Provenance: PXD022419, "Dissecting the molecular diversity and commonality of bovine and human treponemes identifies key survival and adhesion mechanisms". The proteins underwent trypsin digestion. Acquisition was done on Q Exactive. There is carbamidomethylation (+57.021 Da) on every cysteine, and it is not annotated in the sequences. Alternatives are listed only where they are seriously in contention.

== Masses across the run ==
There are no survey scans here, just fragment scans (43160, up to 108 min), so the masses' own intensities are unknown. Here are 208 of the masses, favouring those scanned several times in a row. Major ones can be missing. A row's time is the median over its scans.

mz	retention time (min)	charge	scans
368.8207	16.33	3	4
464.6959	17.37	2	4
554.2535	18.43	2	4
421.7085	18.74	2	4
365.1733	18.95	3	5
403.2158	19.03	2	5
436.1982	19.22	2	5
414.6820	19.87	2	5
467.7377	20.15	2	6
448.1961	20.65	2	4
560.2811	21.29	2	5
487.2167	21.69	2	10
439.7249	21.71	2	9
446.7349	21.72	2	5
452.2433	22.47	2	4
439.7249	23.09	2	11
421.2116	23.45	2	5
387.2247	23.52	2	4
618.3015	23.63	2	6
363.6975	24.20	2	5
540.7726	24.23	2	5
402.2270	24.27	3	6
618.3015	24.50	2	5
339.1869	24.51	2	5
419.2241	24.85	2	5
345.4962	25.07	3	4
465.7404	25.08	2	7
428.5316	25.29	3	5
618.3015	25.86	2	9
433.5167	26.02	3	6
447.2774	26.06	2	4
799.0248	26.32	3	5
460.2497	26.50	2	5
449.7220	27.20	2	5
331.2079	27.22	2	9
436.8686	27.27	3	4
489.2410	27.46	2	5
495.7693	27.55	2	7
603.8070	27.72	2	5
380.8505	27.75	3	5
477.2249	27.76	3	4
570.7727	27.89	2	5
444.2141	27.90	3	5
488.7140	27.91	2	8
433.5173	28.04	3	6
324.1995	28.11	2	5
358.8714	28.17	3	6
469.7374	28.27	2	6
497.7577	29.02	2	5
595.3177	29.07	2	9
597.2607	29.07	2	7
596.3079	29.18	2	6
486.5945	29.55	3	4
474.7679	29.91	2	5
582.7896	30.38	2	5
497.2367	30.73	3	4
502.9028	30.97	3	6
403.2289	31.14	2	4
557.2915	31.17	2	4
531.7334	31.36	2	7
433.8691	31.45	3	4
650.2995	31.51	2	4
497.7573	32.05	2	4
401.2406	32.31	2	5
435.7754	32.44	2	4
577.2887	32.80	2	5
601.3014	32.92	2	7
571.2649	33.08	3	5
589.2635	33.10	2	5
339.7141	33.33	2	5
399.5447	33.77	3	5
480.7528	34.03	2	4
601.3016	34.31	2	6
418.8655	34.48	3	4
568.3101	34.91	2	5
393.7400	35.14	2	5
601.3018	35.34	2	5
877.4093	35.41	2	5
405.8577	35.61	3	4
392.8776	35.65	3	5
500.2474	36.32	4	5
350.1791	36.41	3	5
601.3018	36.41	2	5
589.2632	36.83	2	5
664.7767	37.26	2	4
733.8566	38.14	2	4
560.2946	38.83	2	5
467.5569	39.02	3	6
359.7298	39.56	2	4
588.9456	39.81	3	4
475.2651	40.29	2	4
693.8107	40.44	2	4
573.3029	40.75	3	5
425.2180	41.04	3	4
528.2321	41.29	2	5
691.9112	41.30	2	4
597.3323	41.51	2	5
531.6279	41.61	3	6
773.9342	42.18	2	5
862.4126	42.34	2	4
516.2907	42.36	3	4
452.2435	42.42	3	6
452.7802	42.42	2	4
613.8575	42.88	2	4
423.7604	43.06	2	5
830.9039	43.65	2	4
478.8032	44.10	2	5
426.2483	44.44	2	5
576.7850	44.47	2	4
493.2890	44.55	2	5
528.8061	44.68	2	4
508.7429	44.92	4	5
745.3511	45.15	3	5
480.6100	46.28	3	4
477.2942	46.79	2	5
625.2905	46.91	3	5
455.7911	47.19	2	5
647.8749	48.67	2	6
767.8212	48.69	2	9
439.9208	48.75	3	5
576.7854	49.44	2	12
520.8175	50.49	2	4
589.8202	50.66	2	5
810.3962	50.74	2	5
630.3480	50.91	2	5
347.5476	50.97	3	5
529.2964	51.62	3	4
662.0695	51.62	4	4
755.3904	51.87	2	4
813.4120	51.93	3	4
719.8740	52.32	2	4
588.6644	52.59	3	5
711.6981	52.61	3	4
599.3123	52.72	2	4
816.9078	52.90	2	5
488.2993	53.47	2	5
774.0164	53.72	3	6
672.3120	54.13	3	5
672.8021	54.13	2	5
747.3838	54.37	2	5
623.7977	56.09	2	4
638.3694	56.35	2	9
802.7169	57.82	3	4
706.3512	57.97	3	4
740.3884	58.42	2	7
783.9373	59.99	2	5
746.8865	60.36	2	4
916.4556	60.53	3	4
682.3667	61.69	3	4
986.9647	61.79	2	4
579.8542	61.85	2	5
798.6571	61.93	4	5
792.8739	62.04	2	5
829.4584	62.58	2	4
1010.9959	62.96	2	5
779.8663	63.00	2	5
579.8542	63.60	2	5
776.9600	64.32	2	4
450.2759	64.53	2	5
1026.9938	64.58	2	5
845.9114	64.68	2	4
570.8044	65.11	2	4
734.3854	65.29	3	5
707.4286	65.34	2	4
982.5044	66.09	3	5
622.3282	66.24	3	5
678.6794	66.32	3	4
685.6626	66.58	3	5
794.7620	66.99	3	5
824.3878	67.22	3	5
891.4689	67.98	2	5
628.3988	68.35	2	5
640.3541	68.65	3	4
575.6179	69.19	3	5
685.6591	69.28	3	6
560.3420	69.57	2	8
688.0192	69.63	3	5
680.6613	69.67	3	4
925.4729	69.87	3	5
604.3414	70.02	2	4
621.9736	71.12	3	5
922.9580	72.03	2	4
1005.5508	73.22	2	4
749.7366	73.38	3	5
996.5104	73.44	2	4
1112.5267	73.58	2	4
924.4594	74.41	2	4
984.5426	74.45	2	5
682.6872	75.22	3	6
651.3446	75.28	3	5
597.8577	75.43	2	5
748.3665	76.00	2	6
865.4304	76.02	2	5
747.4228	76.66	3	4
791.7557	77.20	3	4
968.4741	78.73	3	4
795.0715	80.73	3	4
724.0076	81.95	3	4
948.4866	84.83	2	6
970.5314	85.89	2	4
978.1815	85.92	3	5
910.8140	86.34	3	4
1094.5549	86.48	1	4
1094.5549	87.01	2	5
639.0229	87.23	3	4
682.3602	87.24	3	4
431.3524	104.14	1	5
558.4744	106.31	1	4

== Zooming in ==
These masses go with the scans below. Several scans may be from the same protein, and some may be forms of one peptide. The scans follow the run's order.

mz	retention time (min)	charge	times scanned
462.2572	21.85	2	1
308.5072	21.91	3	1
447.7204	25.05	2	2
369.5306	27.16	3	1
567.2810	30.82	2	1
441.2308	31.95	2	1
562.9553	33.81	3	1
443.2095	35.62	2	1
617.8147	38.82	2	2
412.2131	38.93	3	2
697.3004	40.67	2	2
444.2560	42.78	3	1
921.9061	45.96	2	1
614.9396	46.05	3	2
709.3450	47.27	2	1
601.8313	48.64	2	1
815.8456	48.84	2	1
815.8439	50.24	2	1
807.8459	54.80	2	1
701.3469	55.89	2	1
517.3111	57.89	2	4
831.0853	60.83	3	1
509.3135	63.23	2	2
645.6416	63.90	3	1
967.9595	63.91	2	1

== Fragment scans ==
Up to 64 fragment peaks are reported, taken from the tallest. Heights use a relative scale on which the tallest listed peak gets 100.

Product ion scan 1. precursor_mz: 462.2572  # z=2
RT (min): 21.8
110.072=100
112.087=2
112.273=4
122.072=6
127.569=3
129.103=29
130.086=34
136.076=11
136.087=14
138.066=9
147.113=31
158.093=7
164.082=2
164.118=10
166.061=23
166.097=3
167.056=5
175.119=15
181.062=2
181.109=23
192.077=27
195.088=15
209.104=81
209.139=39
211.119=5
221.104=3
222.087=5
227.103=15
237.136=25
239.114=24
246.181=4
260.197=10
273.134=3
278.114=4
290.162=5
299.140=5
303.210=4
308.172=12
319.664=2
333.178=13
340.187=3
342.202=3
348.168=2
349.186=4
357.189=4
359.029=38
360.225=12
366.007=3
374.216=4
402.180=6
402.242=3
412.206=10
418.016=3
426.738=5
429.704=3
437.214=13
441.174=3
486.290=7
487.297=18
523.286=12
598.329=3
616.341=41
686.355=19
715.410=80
Candidates:
  AHVELAGAR (prob. 0.50)
  AHVEIAGAR (prob. 0.50)
These differ only by I and L, which have the same mass.
Fragment matches (first sequence): imm H (110.072), b2 (209.104), y7 (715.410), y6 (616.341), internal-HV-CO (209.139), internal-HV (237.136), a2 (181.109), y5 (487.297), y1 (175.119), b4 (437.214), b3 (308.172), y1-NH3 (158.093), b3-H2O (290.162), y8++ (426.738), y4-NH3 (357.189), y4 (374.216), y6-H2O (598.329), internal-VEL (342.202), imm R-NH3 (112.087)

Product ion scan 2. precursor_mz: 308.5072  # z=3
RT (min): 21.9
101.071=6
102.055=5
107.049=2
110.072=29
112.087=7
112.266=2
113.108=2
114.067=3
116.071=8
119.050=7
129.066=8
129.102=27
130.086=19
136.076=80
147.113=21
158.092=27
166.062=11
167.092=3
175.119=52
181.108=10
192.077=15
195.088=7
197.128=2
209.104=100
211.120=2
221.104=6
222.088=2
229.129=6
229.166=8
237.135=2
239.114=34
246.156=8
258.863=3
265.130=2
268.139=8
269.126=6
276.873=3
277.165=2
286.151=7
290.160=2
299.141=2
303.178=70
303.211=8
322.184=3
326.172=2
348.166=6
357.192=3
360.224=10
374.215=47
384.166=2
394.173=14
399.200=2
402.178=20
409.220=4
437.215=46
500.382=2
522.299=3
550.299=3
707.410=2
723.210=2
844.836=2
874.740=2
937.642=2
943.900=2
Candidates:
  AHVELAGAR (prob. 0.50)
  AHVEIAGAR (prob. 0.50)
These differ only by I and L, which have the same mass.
Fragment matches (first sequence): b2 (209.104), y3 (303.178), y1 (175.119), y4 (374.215), b4 (437.215), imm H (110.072), y1-NH3 (158.092), a2 (181.108), internal-AG (129.066), y2 (246.156), imm R-NH3 (112.087), y3-NH3 (286.151), y2-NH3 (229.129), internal-AG-CO (101.071), imm E (102.055), a4 (409.220), b5 (550.299), y4-NH3 (357.192), b3-H2O (290.160), internal-HV (237.135)

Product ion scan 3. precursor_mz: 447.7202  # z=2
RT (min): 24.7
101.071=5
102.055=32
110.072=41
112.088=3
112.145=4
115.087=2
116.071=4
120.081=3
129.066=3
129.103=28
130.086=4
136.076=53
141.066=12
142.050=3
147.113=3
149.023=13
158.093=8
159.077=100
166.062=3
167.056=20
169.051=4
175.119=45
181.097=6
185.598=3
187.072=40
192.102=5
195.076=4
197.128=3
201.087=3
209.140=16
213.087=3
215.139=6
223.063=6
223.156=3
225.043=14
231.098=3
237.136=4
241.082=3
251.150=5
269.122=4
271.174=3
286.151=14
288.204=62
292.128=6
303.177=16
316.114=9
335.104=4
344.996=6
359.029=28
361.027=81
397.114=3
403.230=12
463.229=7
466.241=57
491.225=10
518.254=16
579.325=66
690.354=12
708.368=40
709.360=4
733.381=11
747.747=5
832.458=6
Candidates:
  DAELYQR (prob. 0.99)
Fragment matches: a2 (159.077), y4 (579.325), y3 (466.241), imm Y (136.076), y1 (175.119), y5 (708.368), b2 (187.072), imm E (102.055), y2 (303.177), y2-NH3 (286.151), y5-H2O (690.354), b3 (316.114), y1-NH3 (158.093), internal-YQ (292.128), imm Q (101.071), imm R-NH3 (112.088), internal-AE (201.087)
Looks chimeric with: EEIHVSKDDIR, charge 3, m/z 447.57; its peaks: y2 (288.204), y3 (403.230), y4 (518.254), y6 (733.381), y7 (832.458)

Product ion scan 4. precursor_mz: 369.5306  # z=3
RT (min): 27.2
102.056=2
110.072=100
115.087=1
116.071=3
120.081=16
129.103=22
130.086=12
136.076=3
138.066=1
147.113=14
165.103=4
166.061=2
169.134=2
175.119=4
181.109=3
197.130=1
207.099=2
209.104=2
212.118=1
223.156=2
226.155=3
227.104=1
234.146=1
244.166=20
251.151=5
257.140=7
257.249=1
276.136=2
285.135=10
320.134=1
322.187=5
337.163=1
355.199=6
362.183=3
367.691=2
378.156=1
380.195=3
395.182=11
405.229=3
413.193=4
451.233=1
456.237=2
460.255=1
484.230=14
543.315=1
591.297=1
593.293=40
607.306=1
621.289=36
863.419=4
Candidates:
  HFQAHLEPK (prob. 0.99)
Fragment matches: imm H (110.072), a5 (593.293), b5 (621.289), y1-H2O (129.103), y2 (244.166), imm F (120.081), b4 (484.230), y1 (147.113), y1-NH3 (130.086), b3-H2O (395.182), b2 (285.135), a2 (257.140), y3-H2O (355.199), internal-HL (251.151), internal-AHL (322.187), b3 (413.193), b7 (863.419), y2-H2O (226.155), internal-HLE-H2O (362.183), internal-AH-CO (181.109), internal-HLE (380.195), internal-AH (209.104), imm E (102.056), b6++ (367.691), b3++ (207.099), internal-FQ (276.136), internal-HL-CO (223.156), a4 (456.237), internal-AHLE (451.233), internal-QAH (337.163), internal-EP (227.104)

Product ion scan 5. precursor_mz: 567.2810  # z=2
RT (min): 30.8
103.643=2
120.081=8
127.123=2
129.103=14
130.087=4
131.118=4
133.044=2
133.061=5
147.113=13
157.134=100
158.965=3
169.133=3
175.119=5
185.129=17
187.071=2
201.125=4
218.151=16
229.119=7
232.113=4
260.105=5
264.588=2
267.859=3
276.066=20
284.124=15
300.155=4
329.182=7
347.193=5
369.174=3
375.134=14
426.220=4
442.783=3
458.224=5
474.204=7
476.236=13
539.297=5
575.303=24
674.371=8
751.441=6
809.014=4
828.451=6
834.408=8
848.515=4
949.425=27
Candidates:
  AIDCVVEEAK (prob. 0.99)
Fragment matches: a2 (157.134), y8 (949.425), y5 (575.303), internal-DC (276.066), b2 (185.129), y2 (218.151), internal-DCV (375.134), y1-H2O (129.103), y4 (476.236), y1 (147.113), y7 (834.408), y6 (674.371), internal-DCVV (474.204), y3-H2O (329.182), internal-ID (229.119), internal-CV (260.105), y4-H2O (458.224), y3 (347.193), y1-NH3 (130.087), y2-NH3 (201.125), internal-CV-CO (232.113), b3 (300.155), imm C(cam) (133.044)

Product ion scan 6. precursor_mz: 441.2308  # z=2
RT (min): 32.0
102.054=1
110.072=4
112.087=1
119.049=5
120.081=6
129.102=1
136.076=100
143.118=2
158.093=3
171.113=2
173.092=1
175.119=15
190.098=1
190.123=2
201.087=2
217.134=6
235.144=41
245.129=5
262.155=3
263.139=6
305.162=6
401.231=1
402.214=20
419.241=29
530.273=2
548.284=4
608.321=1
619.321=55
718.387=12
Candidates:
  YVAEPFR (prob. 0.99)
Fragment matches: imm Y (136.076), y5 (619.321), a2 (235.144), y3 (419.241), y3-NH3 (402.214), y1 (175.119), y6 (718.387), b2 (263.139), y2-NH3 (305.162), imm F (120.081), b2-H2O (245.129), y4 (548.284), y1-NH3 (158.093), internal-VA (171.113), internal-VA-CO (143.118), y4-H2O (530.273), internal-AE (201.087), imm R-NH3 (112.087), imm E (102.054), internal-AE-CO (173.092), y3-H2O (401.231)

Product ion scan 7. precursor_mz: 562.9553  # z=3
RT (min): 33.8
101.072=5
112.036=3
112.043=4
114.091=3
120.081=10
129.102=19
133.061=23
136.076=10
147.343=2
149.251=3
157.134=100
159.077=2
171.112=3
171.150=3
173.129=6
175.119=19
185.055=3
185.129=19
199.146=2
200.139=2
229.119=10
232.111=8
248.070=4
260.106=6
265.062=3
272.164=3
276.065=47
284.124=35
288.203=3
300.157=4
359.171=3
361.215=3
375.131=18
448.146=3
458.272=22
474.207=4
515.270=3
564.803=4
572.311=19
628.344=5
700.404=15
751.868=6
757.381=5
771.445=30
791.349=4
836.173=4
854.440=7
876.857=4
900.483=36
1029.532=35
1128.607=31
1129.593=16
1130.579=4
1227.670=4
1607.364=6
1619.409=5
Relative to scan 5, the neutral mass is about 553.30 Da heavier. Shared peaks include that scan's b2 and b3. Shifted by that mass: that scan's y1 to 700.404 (y6 here), y2 to 771.445 (y7 here), y3 to 900.483 (y8 here), y4 to 1029.532 (y9 here), y5 to 1128.607 (y10 here).
Candidates:
  AIDCVVEEAKNPSVR (prob. 0.99)
Fragment matches: a2 (157.134), internal-DC (276.065), y8 (900.483), y9 (1029.532), y10 (1128.607), y7 (771.445), y4 (458.272), y1 (175.119), b2 (185.129), y5 (572.311), internal-DCV (375.131), y6 (700.404), internal-ID (229.119), internal-CV-CO (232.111), internal-CV (260.106), y13++ (751.868), y11 (1227.670), internal-DC-CO (248.070), y10++ (564.803), b3 (300.157), internal-VV-CO (171.150), y9++ (515.270), internal-CVV (359.171), a3 (272.164), y3 (361.215), internal-AK (200.139), internal-VV (199.146)

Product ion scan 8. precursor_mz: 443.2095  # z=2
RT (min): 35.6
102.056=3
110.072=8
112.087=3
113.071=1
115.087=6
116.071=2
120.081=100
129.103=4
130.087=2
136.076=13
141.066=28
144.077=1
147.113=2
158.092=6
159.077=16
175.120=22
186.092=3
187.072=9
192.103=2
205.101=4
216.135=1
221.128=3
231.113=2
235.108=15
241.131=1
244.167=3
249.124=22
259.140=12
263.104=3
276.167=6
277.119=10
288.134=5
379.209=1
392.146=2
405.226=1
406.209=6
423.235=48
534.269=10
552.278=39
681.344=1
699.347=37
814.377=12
Candidates:
  ADFEFTR (prob. 0.99)
Fragment matches: imm F (120.081), y3 (423.235), y4 (552.278), y5 (699.347), y1 (175.120), internal-FT (249.124), a2 (159.077), internal-DF-CO (235.108), y6 (814.377), y2-NH3 (259.140), y4-H2O (534.269), internal-FE (277.119), b2 (187.072), y3-NH3 (406.209), y2 (276.167), y1-NH3 (158.092), imm R-NH3 (112.087), internal-FT-CO (221.128), internal-DF (263.104), imm E (102.056), internal-DFE (392.146), internal-FT-H2O (231.113), y3-H2O (405.226)

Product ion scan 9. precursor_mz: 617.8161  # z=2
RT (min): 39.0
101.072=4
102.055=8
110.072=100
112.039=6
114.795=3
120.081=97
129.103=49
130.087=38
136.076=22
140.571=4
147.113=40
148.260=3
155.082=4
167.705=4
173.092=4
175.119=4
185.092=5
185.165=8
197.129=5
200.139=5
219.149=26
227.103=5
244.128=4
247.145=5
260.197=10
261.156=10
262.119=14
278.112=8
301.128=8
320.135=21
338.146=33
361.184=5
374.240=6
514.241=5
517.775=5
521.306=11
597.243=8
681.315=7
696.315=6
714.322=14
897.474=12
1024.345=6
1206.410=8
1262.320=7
Candidates:
  EAHYNVFNLK (prob. 0.99)
Fragment matches: imm H (110.072), imm F (120.081), y1-H2O (129.103), y1 (147.113), y1-NH3 (130.087), b3 (338.146), internal-VF-CO (219.149), imm Y (136.076), b3-H2O (320.135), b6 (714.322), internal-FN (262.119), y4 (521.306), y2 (260.197), b5-H2O (597.243), internal-YN (278.112), internal-HY (301.128), a1 (102.055), b6-H2O (696.315), y3 (374.240), y8++ (517.775), internal-HYNV (514.241), internal-VF (247.145), a2 (173.092)

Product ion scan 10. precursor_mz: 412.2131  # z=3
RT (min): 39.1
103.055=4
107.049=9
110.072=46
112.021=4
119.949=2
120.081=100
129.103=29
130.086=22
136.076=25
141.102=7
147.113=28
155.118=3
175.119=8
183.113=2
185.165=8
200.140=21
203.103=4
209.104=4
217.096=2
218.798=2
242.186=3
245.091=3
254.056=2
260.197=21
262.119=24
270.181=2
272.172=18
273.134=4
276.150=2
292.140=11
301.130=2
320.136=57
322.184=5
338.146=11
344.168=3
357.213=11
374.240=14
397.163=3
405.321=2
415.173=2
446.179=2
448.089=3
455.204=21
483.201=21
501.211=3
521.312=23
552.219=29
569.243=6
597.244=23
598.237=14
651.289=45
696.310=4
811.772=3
Same neutral mass as scan 9, in a different charge state and at about the same time. The peaks in common include that scan's b3, y1, y2, y3 and y4.
Candidates:
  EAHYNVFNLK (prob. 0.99)
Fragment matches: imm F (120.081), b3-H2O (320.136), imm H (110.072), y1-H2O (129.103), y1 (147.113), imm Y (136.076), internal-FN (262.119), y4 (521.312), b5-H2O (597.244), y1-NH3 (130.086), b4-H2O (483.201), y2 (260.197), y3 (374.240), b3 (338.146), y3-NH3 (357.213), internal-AH (209.104), b6-H2O (696.310), internal-HY-CO (273.134), b4 (501.211), y2-H2O (242.186), internal-HYN (415.173), internal-HY (301.130)

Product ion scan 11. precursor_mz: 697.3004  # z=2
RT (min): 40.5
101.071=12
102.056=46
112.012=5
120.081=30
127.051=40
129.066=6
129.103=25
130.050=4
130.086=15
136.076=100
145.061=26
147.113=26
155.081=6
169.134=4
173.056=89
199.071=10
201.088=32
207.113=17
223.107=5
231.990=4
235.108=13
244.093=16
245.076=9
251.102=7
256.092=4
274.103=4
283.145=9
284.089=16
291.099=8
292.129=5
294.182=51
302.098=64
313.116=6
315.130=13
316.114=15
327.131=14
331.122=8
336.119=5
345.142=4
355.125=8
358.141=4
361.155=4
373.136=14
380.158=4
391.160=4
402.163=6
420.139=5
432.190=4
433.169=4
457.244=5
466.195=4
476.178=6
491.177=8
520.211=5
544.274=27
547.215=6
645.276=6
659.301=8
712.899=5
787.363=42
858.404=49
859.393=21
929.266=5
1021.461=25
Candidates:
  GDEAYAGADSYFK (prob. 0.99)
Fragment matches: imm Y (136.076), b2 (173.056), b3 (302.098), y2 (294.182), y8 (858.404), imm E (102.056), y7 (787.363), internal-EA (201.088), imm F (120.081), y4 (544.274), a2 (145.061), y1 (147.113), y9 (1021.461), y1-H2O (129.103), internal-AY-CO (207.113), internal-GAD (244.093), b3-H2O (284.089), internal-DEA (316.114), y1-NH3 (130.086), b4 (373.136), internal-AGAD (315.130), internal-AY (235.108), internal-AG-CO (101.071), internal-DE (245.076), y5 (659.301), b4-H2O (355.125), internal-GADS (331.122), internal-SY (251.102), internal-AG (129.066), internal-SY-CO (223.107), y3 (457.244), internal-YAG (292.129), a4 (345.142), a3 (274.103)

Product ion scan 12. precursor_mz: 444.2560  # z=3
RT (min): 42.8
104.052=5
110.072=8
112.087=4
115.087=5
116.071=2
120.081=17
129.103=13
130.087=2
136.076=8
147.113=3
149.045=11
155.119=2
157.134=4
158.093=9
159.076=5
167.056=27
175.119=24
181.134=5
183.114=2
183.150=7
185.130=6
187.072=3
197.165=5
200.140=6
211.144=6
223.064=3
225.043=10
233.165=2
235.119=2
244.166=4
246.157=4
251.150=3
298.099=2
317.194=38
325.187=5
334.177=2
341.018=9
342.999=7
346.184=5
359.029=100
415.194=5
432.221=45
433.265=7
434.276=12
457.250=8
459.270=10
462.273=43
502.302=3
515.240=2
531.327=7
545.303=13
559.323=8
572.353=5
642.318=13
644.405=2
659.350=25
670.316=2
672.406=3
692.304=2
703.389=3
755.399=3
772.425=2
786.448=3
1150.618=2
Candidates:
  KYGIPLNIDAAR (prob. 0.99)
Fragment matches: y4 (432.221), b4 (462.273), y3 (317.194), y6 (659.350), y1 (175.119), y6-NH3 (642.318), y5 (545.303), a4 (434.276), y1-NH3 (158.093), b5 (559.323), imm Y (136.076), a5 (531.327), internal-IP-CO (183.150), internal-IP (211.144), internal-PLN (325.187), y4-NH3 (415.194), internal-DA-CO (159.076), y2 (246.157), imm R-NH3 (112.087), y7-NH3 (755.399), b7 (786.448), b6 (672.406), internal-DA (187.072), y7 (772.425), internal-YGI (334.177)

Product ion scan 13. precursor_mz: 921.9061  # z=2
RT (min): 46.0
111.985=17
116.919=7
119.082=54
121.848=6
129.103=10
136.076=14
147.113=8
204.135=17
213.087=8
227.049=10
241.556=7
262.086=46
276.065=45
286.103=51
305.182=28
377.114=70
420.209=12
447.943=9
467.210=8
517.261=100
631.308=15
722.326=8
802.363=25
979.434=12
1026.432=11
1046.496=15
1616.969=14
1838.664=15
Candidates:
  TCDIGSYMLGNNPDTGK (prob. 0.99)
Fragment matches: y5 (517.261), b3 (377.114), b2 (262.086), internal-CD (276.065), y3 (305.182), y8 (802.363), y2 (204.135), y10 (1046.496), y6 (631.308), imm Y (136.076), y4 (420.209), y1-H2O (129.103), internal-PD (213.087), y1 (147.113)

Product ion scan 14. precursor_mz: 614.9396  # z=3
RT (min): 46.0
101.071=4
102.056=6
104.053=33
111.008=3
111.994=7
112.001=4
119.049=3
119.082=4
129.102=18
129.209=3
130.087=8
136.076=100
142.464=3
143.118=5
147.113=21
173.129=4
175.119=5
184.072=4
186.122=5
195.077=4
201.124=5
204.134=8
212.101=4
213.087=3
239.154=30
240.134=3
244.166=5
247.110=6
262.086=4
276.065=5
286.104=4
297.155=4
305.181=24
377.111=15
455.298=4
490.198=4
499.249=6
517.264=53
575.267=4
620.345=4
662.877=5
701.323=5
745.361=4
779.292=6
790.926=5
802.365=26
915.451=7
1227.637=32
Same neutral mass as scan 13, in a different charge state and at about the same time. The peaks in common include that scan's b2, b3, y1, y2, y3, y5 and y8.
Candidates:
  TCDIGSYMLGNNPDTGK (prob. 0.99)
Fragment matches: imm Y (136.076), y5 (517.264), imm M (104.053), y8 (802.365), y3 (305.181), y1 (147.113), y1-H2O (129.102), b3 (377.111), y2 (204.134), y1-NH3 (130.087), y9 (915.451), b7-H2O (779.292), y5-H2O (499.249), y2-H2O (186.122), internal-CD (276.065), b2 (262.086), b4 (490.198), internal-NP (212.101), internal-PD (213.087)

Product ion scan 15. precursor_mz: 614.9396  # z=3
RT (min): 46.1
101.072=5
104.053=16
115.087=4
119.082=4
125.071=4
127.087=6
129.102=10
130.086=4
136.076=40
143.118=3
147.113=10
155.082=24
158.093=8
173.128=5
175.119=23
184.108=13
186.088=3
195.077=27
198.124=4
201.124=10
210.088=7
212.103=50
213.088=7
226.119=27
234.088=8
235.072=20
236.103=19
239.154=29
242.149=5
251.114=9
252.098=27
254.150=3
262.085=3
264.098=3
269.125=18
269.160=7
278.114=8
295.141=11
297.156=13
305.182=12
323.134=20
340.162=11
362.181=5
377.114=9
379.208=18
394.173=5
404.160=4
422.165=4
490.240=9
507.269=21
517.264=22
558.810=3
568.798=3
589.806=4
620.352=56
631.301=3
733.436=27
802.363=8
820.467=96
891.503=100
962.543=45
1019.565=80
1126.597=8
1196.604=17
Same precursor as scan 14 and at about the same time. Recurring here: that scan's b2, b3, y1, y3, y5 and y8.
Candidates:
  TCDIGSYMLGNNPDTGK (prob. 0.90)
Fragment matches: imm Y (136.076), y5 (517.264), imm M (104.053), y3 (305.182), y1-H2O (129.102), y1 (147.113), b3 (377.114), y8 (802.363), a2 (234.088), y1-NH3 (130.086), b2 (262.085), y6 (631.301)
Looks chimeric with: NPGAASIIQGFR, charge 2, m/z 615.83; its peaks: y1 (175.119), b2 (212.103), b3 (269.125), b4 (340.162), y3 (379.208), y4 (507.269), y5 (620.352), y6 (733.436), y7 (820.467), y8 (891.503), y9 (962.543), y10 (1019.565)

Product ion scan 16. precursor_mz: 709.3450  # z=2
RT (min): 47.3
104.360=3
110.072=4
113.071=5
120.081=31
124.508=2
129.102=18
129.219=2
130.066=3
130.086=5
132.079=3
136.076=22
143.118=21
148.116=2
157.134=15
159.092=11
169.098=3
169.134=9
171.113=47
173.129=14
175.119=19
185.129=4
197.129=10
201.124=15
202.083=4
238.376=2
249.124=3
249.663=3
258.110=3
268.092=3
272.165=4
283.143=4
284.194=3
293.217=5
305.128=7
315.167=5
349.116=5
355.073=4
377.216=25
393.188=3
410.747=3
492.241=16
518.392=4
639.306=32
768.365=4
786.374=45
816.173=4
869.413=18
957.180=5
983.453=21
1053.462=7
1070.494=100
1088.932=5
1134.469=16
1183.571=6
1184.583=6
Candidates:
  VAISNM[Oxidation]FFDTTR (prob. 0.99)
Fragment matches: y9-CH4SO (1070.494), b2 (171.113), y6 (786.374), y5 (639.306), imm F (120.081), y3 (377.216), a2 (143.118), y8-CH4SO (983.453), y1 (175.119), y7-CH4SO (869.413), y4 (492.241), y9 (1134.469), internal-IS (201.124), internal-AI-CO (157.134), internal-IS-CO (173.129), y10-CH4SO 13C (1184.583), y10-CH4SO (1183.571), internal-SNM[Oxidation] (349.116), internal-ISN (315.167), internal-AI (185.129), y6-H2O (768.365), internal-SN (202.083), b3 (284.194)

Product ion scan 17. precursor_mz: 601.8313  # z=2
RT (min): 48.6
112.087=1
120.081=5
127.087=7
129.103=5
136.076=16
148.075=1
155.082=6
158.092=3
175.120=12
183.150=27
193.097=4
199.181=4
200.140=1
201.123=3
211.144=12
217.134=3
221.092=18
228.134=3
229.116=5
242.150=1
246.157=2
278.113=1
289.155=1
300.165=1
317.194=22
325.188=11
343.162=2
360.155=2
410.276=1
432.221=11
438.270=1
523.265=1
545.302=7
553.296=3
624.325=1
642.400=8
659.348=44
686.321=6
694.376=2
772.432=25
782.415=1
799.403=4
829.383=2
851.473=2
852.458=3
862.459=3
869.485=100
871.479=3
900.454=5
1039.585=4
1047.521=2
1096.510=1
Relative to scan 12, the neutral mass is about 128.10 Da lighter. Recurring here: that scan's y1, y2, y3, y4, y5, y6 and y7.
Candidates:
  YGIPLNIDAAR (prob. 0.99)
Fragment matches: y8 (869.485), y6 (659.348), internal-IP-CO (183.150), y7 (772.432), y3 (317.194), b2 (221.092), imm Y (136.076), y1 (175.120), internal-IP (211.144), y4 (432.221), internal-PLN (325.188), y5 (545.302), internal-ID (229.116), y10 (1039.585), a2 (193.097), internal-ID-CO (201.123), internal-LN (228.134), y1-NH3 (158.092), internal-PLNID (553.296), y8-NH3 (852.458), y2 (246.157), y8-H2O (851.473), internal-NID (343.162), internal-LN-CO (200.140), internal-IPLN (438.270), imm R-NH3 (112.087), y3-NH3 (300.165)

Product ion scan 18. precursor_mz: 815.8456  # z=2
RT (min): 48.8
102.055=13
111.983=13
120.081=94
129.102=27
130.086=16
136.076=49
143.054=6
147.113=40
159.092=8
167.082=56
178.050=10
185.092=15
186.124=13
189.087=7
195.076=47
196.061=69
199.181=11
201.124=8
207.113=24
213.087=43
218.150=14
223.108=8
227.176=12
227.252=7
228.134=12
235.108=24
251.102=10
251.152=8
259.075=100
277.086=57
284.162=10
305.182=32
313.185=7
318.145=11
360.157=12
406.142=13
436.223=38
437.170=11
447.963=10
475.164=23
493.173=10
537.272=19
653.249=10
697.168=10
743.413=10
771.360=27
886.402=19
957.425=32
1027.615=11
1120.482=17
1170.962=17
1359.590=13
Candidates:
  EM[Oxidation]FSYADSFTMSAK (prob. 0.99)
Fragment matches: b2-H2O (259.075), imm F (120.081), b2 (277.086), imm Y (136.076), b2-CH4SO (213.087), y1 (147.113), y4 (436.223), y9 (957.425), y3 (305.182), y7 (771.360), y1-H2O (129.102), internal-FS (235.108), internal-FS-CO (207.113), y8 (886.402), y5 (537.272), y10 (1120.482), y1-NH3 (130.086), y2 (218.150), a1 (102.055), b3-H2O (406.142), b3-CH4SO (360.157), internal-SY (251.102), b4-H2O (493.173), y2-NH3 (201.124), internal-SY-CO (223.108)

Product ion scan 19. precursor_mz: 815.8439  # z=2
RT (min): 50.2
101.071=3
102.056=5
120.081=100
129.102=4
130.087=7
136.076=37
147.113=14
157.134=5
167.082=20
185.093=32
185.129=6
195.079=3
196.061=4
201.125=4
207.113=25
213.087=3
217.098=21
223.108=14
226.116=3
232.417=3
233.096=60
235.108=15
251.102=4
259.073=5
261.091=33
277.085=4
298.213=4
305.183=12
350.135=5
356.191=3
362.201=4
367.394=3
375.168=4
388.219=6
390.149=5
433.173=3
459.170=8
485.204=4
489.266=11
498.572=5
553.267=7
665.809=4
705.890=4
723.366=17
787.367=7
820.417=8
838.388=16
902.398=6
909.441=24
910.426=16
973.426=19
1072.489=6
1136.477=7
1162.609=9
Candidates:
  EMFSYADSFTM[Oxidation]SAK (prob. 0.99)
Fragment matches: imm F (120.081), a2 (233.096), imm Y (136.076), b2 (261.091), internal-FS-CO (207.113), internal-FS-H2O (217.098), y9 (973.426), y7-CH4SO (723.366), internal-FS (235.108), y1 (147.113), internal-SY-CO (223.108), y3 (305.183), y5-CH4SO (489.266), y7 (787.367), y5 (553.267), y1-NH3 (130.087), y8 (902.398), y4-CH4SO (388.219), internal-YAD (350.135), b3-H2O (390.149), a1 (102.056), y1-H2O (129.102), internal-SY (251.102), y2-NH3 (201.125)

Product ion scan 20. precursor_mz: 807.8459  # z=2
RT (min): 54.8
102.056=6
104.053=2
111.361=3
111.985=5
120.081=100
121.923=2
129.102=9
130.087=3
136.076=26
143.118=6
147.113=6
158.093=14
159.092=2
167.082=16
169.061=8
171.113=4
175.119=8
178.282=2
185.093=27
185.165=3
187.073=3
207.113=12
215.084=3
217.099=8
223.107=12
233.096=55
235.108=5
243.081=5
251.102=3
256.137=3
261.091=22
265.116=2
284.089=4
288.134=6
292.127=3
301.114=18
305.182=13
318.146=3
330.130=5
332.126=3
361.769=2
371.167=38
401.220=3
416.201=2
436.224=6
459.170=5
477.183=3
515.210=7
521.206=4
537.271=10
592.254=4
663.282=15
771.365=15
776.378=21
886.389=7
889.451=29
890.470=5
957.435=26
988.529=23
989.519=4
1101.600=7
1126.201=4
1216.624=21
Relative to scan 19, the neutral mass is about 16.00 Da lighter. The peaks in common include scan 19's b2, y1 and y3. Moved by the same mass: that scan's y5 to 537.271, y7 to 771.365, y9 to 957.435.
Candidates:
  EMFSYADSFTMSAK (prob. 0.99)
Fragment matches: imm F (120.081), a2 (233.096), y9 (957.435), imm Y (136.076), b2 (261.091), y7 (771.365), y3 (305.182), internal-FS-CO (207.113), internal-SY-CO (223.107), y5 (537.271), y1-H2O (129.102), internal-FS-H2O (217.099), a1 (102.056), y4 (436.224), y1 (147.113), internal-FS (235.108), b2-H2O (243.081), internal-SY (251.102), internal-AD (187.073), b4-H2O (477.183), y1-NH3 (130.087), imm M (104.053)
Looks chimeric with: NADVDIVIIAACGER, charge 2, m/z 808.41; its peaks: y1 (175.119), b3 (301.114), b5 (515.210), y5 (592.254), y8 (889.451), y9 (988.529)

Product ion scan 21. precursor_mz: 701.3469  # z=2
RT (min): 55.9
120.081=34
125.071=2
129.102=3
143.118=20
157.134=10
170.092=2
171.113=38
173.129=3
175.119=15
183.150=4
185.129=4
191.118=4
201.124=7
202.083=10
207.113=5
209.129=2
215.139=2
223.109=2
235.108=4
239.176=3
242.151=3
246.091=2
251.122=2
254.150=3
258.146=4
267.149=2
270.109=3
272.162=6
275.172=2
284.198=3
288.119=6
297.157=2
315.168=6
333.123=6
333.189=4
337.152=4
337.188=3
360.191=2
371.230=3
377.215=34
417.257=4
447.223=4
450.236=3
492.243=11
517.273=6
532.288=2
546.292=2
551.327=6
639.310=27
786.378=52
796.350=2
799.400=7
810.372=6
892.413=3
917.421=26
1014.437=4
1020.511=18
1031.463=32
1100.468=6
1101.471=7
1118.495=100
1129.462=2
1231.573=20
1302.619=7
Relative to scan 16, this peptide measures about 16.00 Da lighter. Shared peaks include scan 16's b2, b3, y1, y3, y4, y5 and y6. Moved by the same mass: that scan's y9 to 1118.495.
Candidates:
  VAISNMFFDTTR (prob. 0.99)
Fragment matches: y9 (1118.495), y6 (786.378), b2 (171.113), y3 (377.215), imm F (120.081), y8 (1031.463), y5 (639.310), y7 (917.421), a2 (143.118), y10 (1231.573), y1 (175.119), y4 (492.243), internal-AI-CO (157.134), internal-SN (202.083), internal-IS (201.124), y9-NH3 (1101.471), y11 (1302.619), internal-SNM (333.123), internal-AIS (272.162), internal-ISN (315.168), internal-AI (185.129), y8-NH3 (1014.437), internal-IS-CO (173.129), b3 (284.198), b4 (371.230), internal-AIS-H2O (254.150), y3-NH3 (360.191), internal-ISN-H2O (297.157), internal-NM (246.091)

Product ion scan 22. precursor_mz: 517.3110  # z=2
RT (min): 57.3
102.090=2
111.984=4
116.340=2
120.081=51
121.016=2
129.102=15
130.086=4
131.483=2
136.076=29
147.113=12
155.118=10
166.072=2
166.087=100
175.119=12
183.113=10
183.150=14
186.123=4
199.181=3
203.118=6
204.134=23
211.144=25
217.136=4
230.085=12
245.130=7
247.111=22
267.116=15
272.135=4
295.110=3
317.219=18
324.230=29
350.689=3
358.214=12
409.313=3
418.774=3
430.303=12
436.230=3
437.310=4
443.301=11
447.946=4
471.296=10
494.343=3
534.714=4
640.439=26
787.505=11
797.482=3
Candidates:
  VM[Oxidation]FPLLLGK (prob. 0.99)
Fragment matches: imm F (120.081), internal-PLL (324.230), y6 (640.439), y2 (204.134), b2 (247.111), y3 (317.219), y1-H2O (129.102), internal-FPL (358.214), y4 (430.303), y1 (147.113), y7 (787.505), b2-CH4SO (183.113), internal-FPLL (471.296), y2-H2O (186.123), y1-NH3 (130.086), internal-PLLL (437.310)

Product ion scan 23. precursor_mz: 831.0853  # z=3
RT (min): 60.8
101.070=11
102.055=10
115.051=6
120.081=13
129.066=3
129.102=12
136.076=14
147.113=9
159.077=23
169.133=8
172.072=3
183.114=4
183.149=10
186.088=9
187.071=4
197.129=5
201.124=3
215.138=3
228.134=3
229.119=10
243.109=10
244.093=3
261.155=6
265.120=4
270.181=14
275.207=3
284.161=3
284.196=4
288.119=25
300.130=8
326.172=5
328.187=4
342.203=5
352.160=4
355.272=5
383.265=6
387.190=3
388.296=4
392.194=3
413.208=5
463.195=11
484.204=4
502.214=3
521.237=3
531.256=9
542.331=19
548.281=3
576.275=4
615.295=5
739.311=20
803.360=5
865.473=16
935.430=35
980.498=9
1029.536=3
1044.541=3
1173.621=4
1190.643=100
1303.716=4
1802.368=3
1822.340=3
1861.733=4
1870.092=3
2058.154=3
Candidates:
  VGLIVMTITNNSAGGQPVSMENMK (prob. 0.90)
Fragment matches: y8 (935.430), y6 (739.311), b3 (270.181), a2 (129.102), imm Q (101.070), imm E (102.055), y1 (147.113), b4 (383.265), a4 (355.272), y3 (392.194), y4 (521.237)
Looks chimeric with: TGEVDLIYGGGQIPLDSFNELKK, charge 3, m/z 831.77; its peaks: b2 (159.077), y2 (275.207), b3 (288.119), b4 (387.190), b5 (502.214), b6 (615.295), y7 (865.473), y8 (980.498), y10 (1190.643), y11 (1303.716)

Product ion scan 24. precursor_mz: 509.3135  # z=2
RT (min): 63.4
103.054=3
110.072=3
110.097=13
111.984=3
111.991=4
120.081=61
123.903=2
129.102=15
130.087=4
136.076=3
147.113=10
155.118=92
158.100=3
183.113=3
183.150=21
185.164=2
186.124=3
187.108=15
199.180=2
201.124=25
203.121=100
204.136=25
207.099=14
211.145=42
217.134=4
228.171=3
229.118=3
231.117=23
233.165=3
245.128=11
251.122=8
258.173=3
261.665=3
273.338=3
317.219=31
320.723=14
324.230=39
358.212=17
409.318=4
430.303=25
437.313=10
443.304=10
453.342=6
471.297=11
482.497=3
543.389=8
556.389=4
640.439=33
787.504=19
Against scan 22, the neutral mass is about 16.00 Da lighter. Recurring here: scan 22's y1, y2, y3, y4, y6 and y7. Shifted by that mass: scan 22's b2 to 231.117.
Candidates:
  VMFPLLLGK (prob. 0.99)
Fragment matches: a2 (203.121), imm F (120.081), internal-PL (211.145), internal-PLL (324.230), y6 (640.439), y3 (317.219), y4 (430.303), y2 (204.136), b2 (231.117), internal-PL-CO (183.150), y7 (787.504), internal-FPL (358.212), y2-NH3 (187.108), y1-H2O (129.102), y6++ (320.723), internal-FP (245.128), internal-FPLL (471.297), y1 (147.113), internal-PLLL (437.313), y5 (543.389), y1-NH3 (130.087), internal-FP-CO (217.134), y2-H2O (186.124)

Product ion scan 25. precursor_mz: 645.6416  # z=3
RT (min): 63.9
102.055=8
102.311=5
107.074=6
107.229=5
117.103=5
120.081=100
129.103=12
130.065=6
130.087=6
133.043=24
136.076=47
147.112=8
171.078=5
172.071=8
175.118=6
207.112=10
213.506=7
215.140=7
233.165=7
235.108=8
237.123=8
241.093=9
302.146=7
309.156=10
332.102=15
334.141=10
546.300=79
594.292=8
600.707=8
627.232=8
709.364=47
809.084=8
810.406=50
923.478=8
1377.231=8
Candidates:
  GNCISFEGFITYGGLSGR (prob. 0.90)
Fragment matches: imm F (120.081), y6 (546.300), y8 (810.406), y7 (709.364), imm Y (136.076), imm C(cam) (133.043), b3 (332.102), internal-FEG (334.141), internal-SF-CO (207.112), y9 (923.478), imm E (102.055), b2 (172.071), internal-SF (235.108), internal-IT (215.140), y3-NH3 (302.146), y1 (175.118)

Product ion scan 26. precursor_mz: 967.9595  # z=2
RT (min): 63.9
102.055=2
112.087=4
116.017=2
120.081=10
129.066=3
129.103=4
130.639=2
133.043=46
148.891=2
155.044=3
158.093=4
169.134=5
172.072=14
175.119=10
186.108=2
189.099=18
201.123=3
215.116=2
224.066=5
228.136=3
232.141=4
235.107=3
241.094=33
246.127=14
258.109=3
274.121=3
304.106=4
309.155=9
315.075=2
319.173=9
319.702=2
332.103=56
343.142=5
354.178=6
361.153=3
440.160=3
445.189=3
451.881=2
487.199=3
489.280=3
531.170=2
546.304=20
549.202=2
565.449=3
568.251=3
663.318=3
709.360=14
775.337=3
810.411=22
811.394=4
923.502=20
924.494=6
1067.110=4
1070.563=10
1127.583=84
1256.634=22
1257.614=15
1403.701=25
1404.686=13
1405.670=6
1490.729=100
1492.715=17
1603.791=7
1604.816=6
Same neutral mass as scan 25, at another charge and at about the same time. Recurring here: scan 25's b2, b3, y1, y6, y7 and y8.
Candidates:
  GNCISFEGFITYGGLSGR (prob. 0.99)
Fragment matches: y14 (1490.729), y11 (1127.583), b3 (332.103), imm C(cam) (133.043), y13 (1403.701), y8 (810.411), y12 (1256.634), y9 (923.502), y6 (546.304), internal-CI-CO (246.127), y7 (709.360), b2 (172.072), y10 (1070.563), imm F (120.081), y1 (175.119), y3 (319.173), internal-CIS-H2O (343.142), y2 (232.141), y1-NH3 (158.093), a3 (304.106), imm R-NH3 (112.087), internal-IS (201.123), internal-CIS (361.153), y5 (489.280), b4 (445.189), internal-SF (235.107), b2-NH3 (155.044), internal-CI (274.121), internal-GGL (228.136), imm E (102.055), b3-NH3 (315.075), y2-NH3 (215.116)

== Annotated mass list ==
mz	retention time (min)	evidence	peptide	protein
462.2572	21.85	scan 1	AHVELAGAR (I or L uncertain)	tnaA
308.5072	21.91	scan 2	AHVELAGAR (I or L uncertain)	tnaA
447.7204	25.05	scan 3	DAELYQR	tnaA
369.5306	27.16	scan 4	HFQAHLEPK	tnaA
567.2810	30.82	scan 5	AIDCVVEEAK	tnaA
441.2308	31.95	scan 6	YVAEPFR	tnaA
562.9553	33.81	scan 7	AIDCVVEEAKNPSVR	tnaA
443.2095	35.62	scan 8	ADFEFTR	tnaA
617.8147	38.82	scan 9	EAHYNVFNLK	tnaA
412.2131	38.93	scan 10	EAHYNVFNLK	tnaA
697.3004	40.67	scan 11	GDEAYAGADSYFK	tnaA
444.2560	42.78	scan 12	KYGIPLNIDAAR	tnaA
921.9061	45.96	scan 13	TCDIGSYMLGNNPDTGK	tnaA
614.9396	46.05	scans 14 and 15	TCDIGSYMLGNNPDTGK	tnaA
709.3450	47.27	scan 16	VAISNM[Oxidation]FFDTTR	tnaA
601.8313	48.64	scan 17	YGIPLNIDAAR	tnaA
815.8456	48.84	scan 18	EM[Oxidation]FSYADSFTMSAK	tnaA
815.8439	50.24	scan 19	EMFSYADSFTM[Oxidation]SAK	tnaA
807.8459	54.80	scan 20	EMFSYADSFTMSAK	tnaA
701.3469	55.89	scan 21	VAISNMFFDTTR	tnaA
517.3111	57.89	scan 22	VM[Oxidation]FPLLLGK	tnaA
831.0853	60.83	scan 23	VGLIVMTITNNSAGGQPVSMENMK	tnaA
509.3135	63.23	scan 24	VMFPLLLGK	tnaA
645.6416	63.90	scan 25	GNCISFEGFITYGGLSGR	tnaA
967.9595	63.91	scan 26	GNCISFEGFITYGGLSGR	tnaA

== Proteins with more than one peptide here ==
- Scans 1, 2, 3, 4, 5, 6, 7, 8, 9, 10, 11, 12, 13, 14, 15, 16, 17, 18, 19, 20, 21, 22, 23, 24, 25 and 26: 17 peptides of Tryptophanase (tnaA, S5ZUW7, Treponema pedis). These scans cover residues 8-14, 35-44, 72-84, 110-118, 121-156, 180-203, 211-222, 248-261, 277-283, 286-303, 384-400, 404-410 and 454-462 of its 463 residues.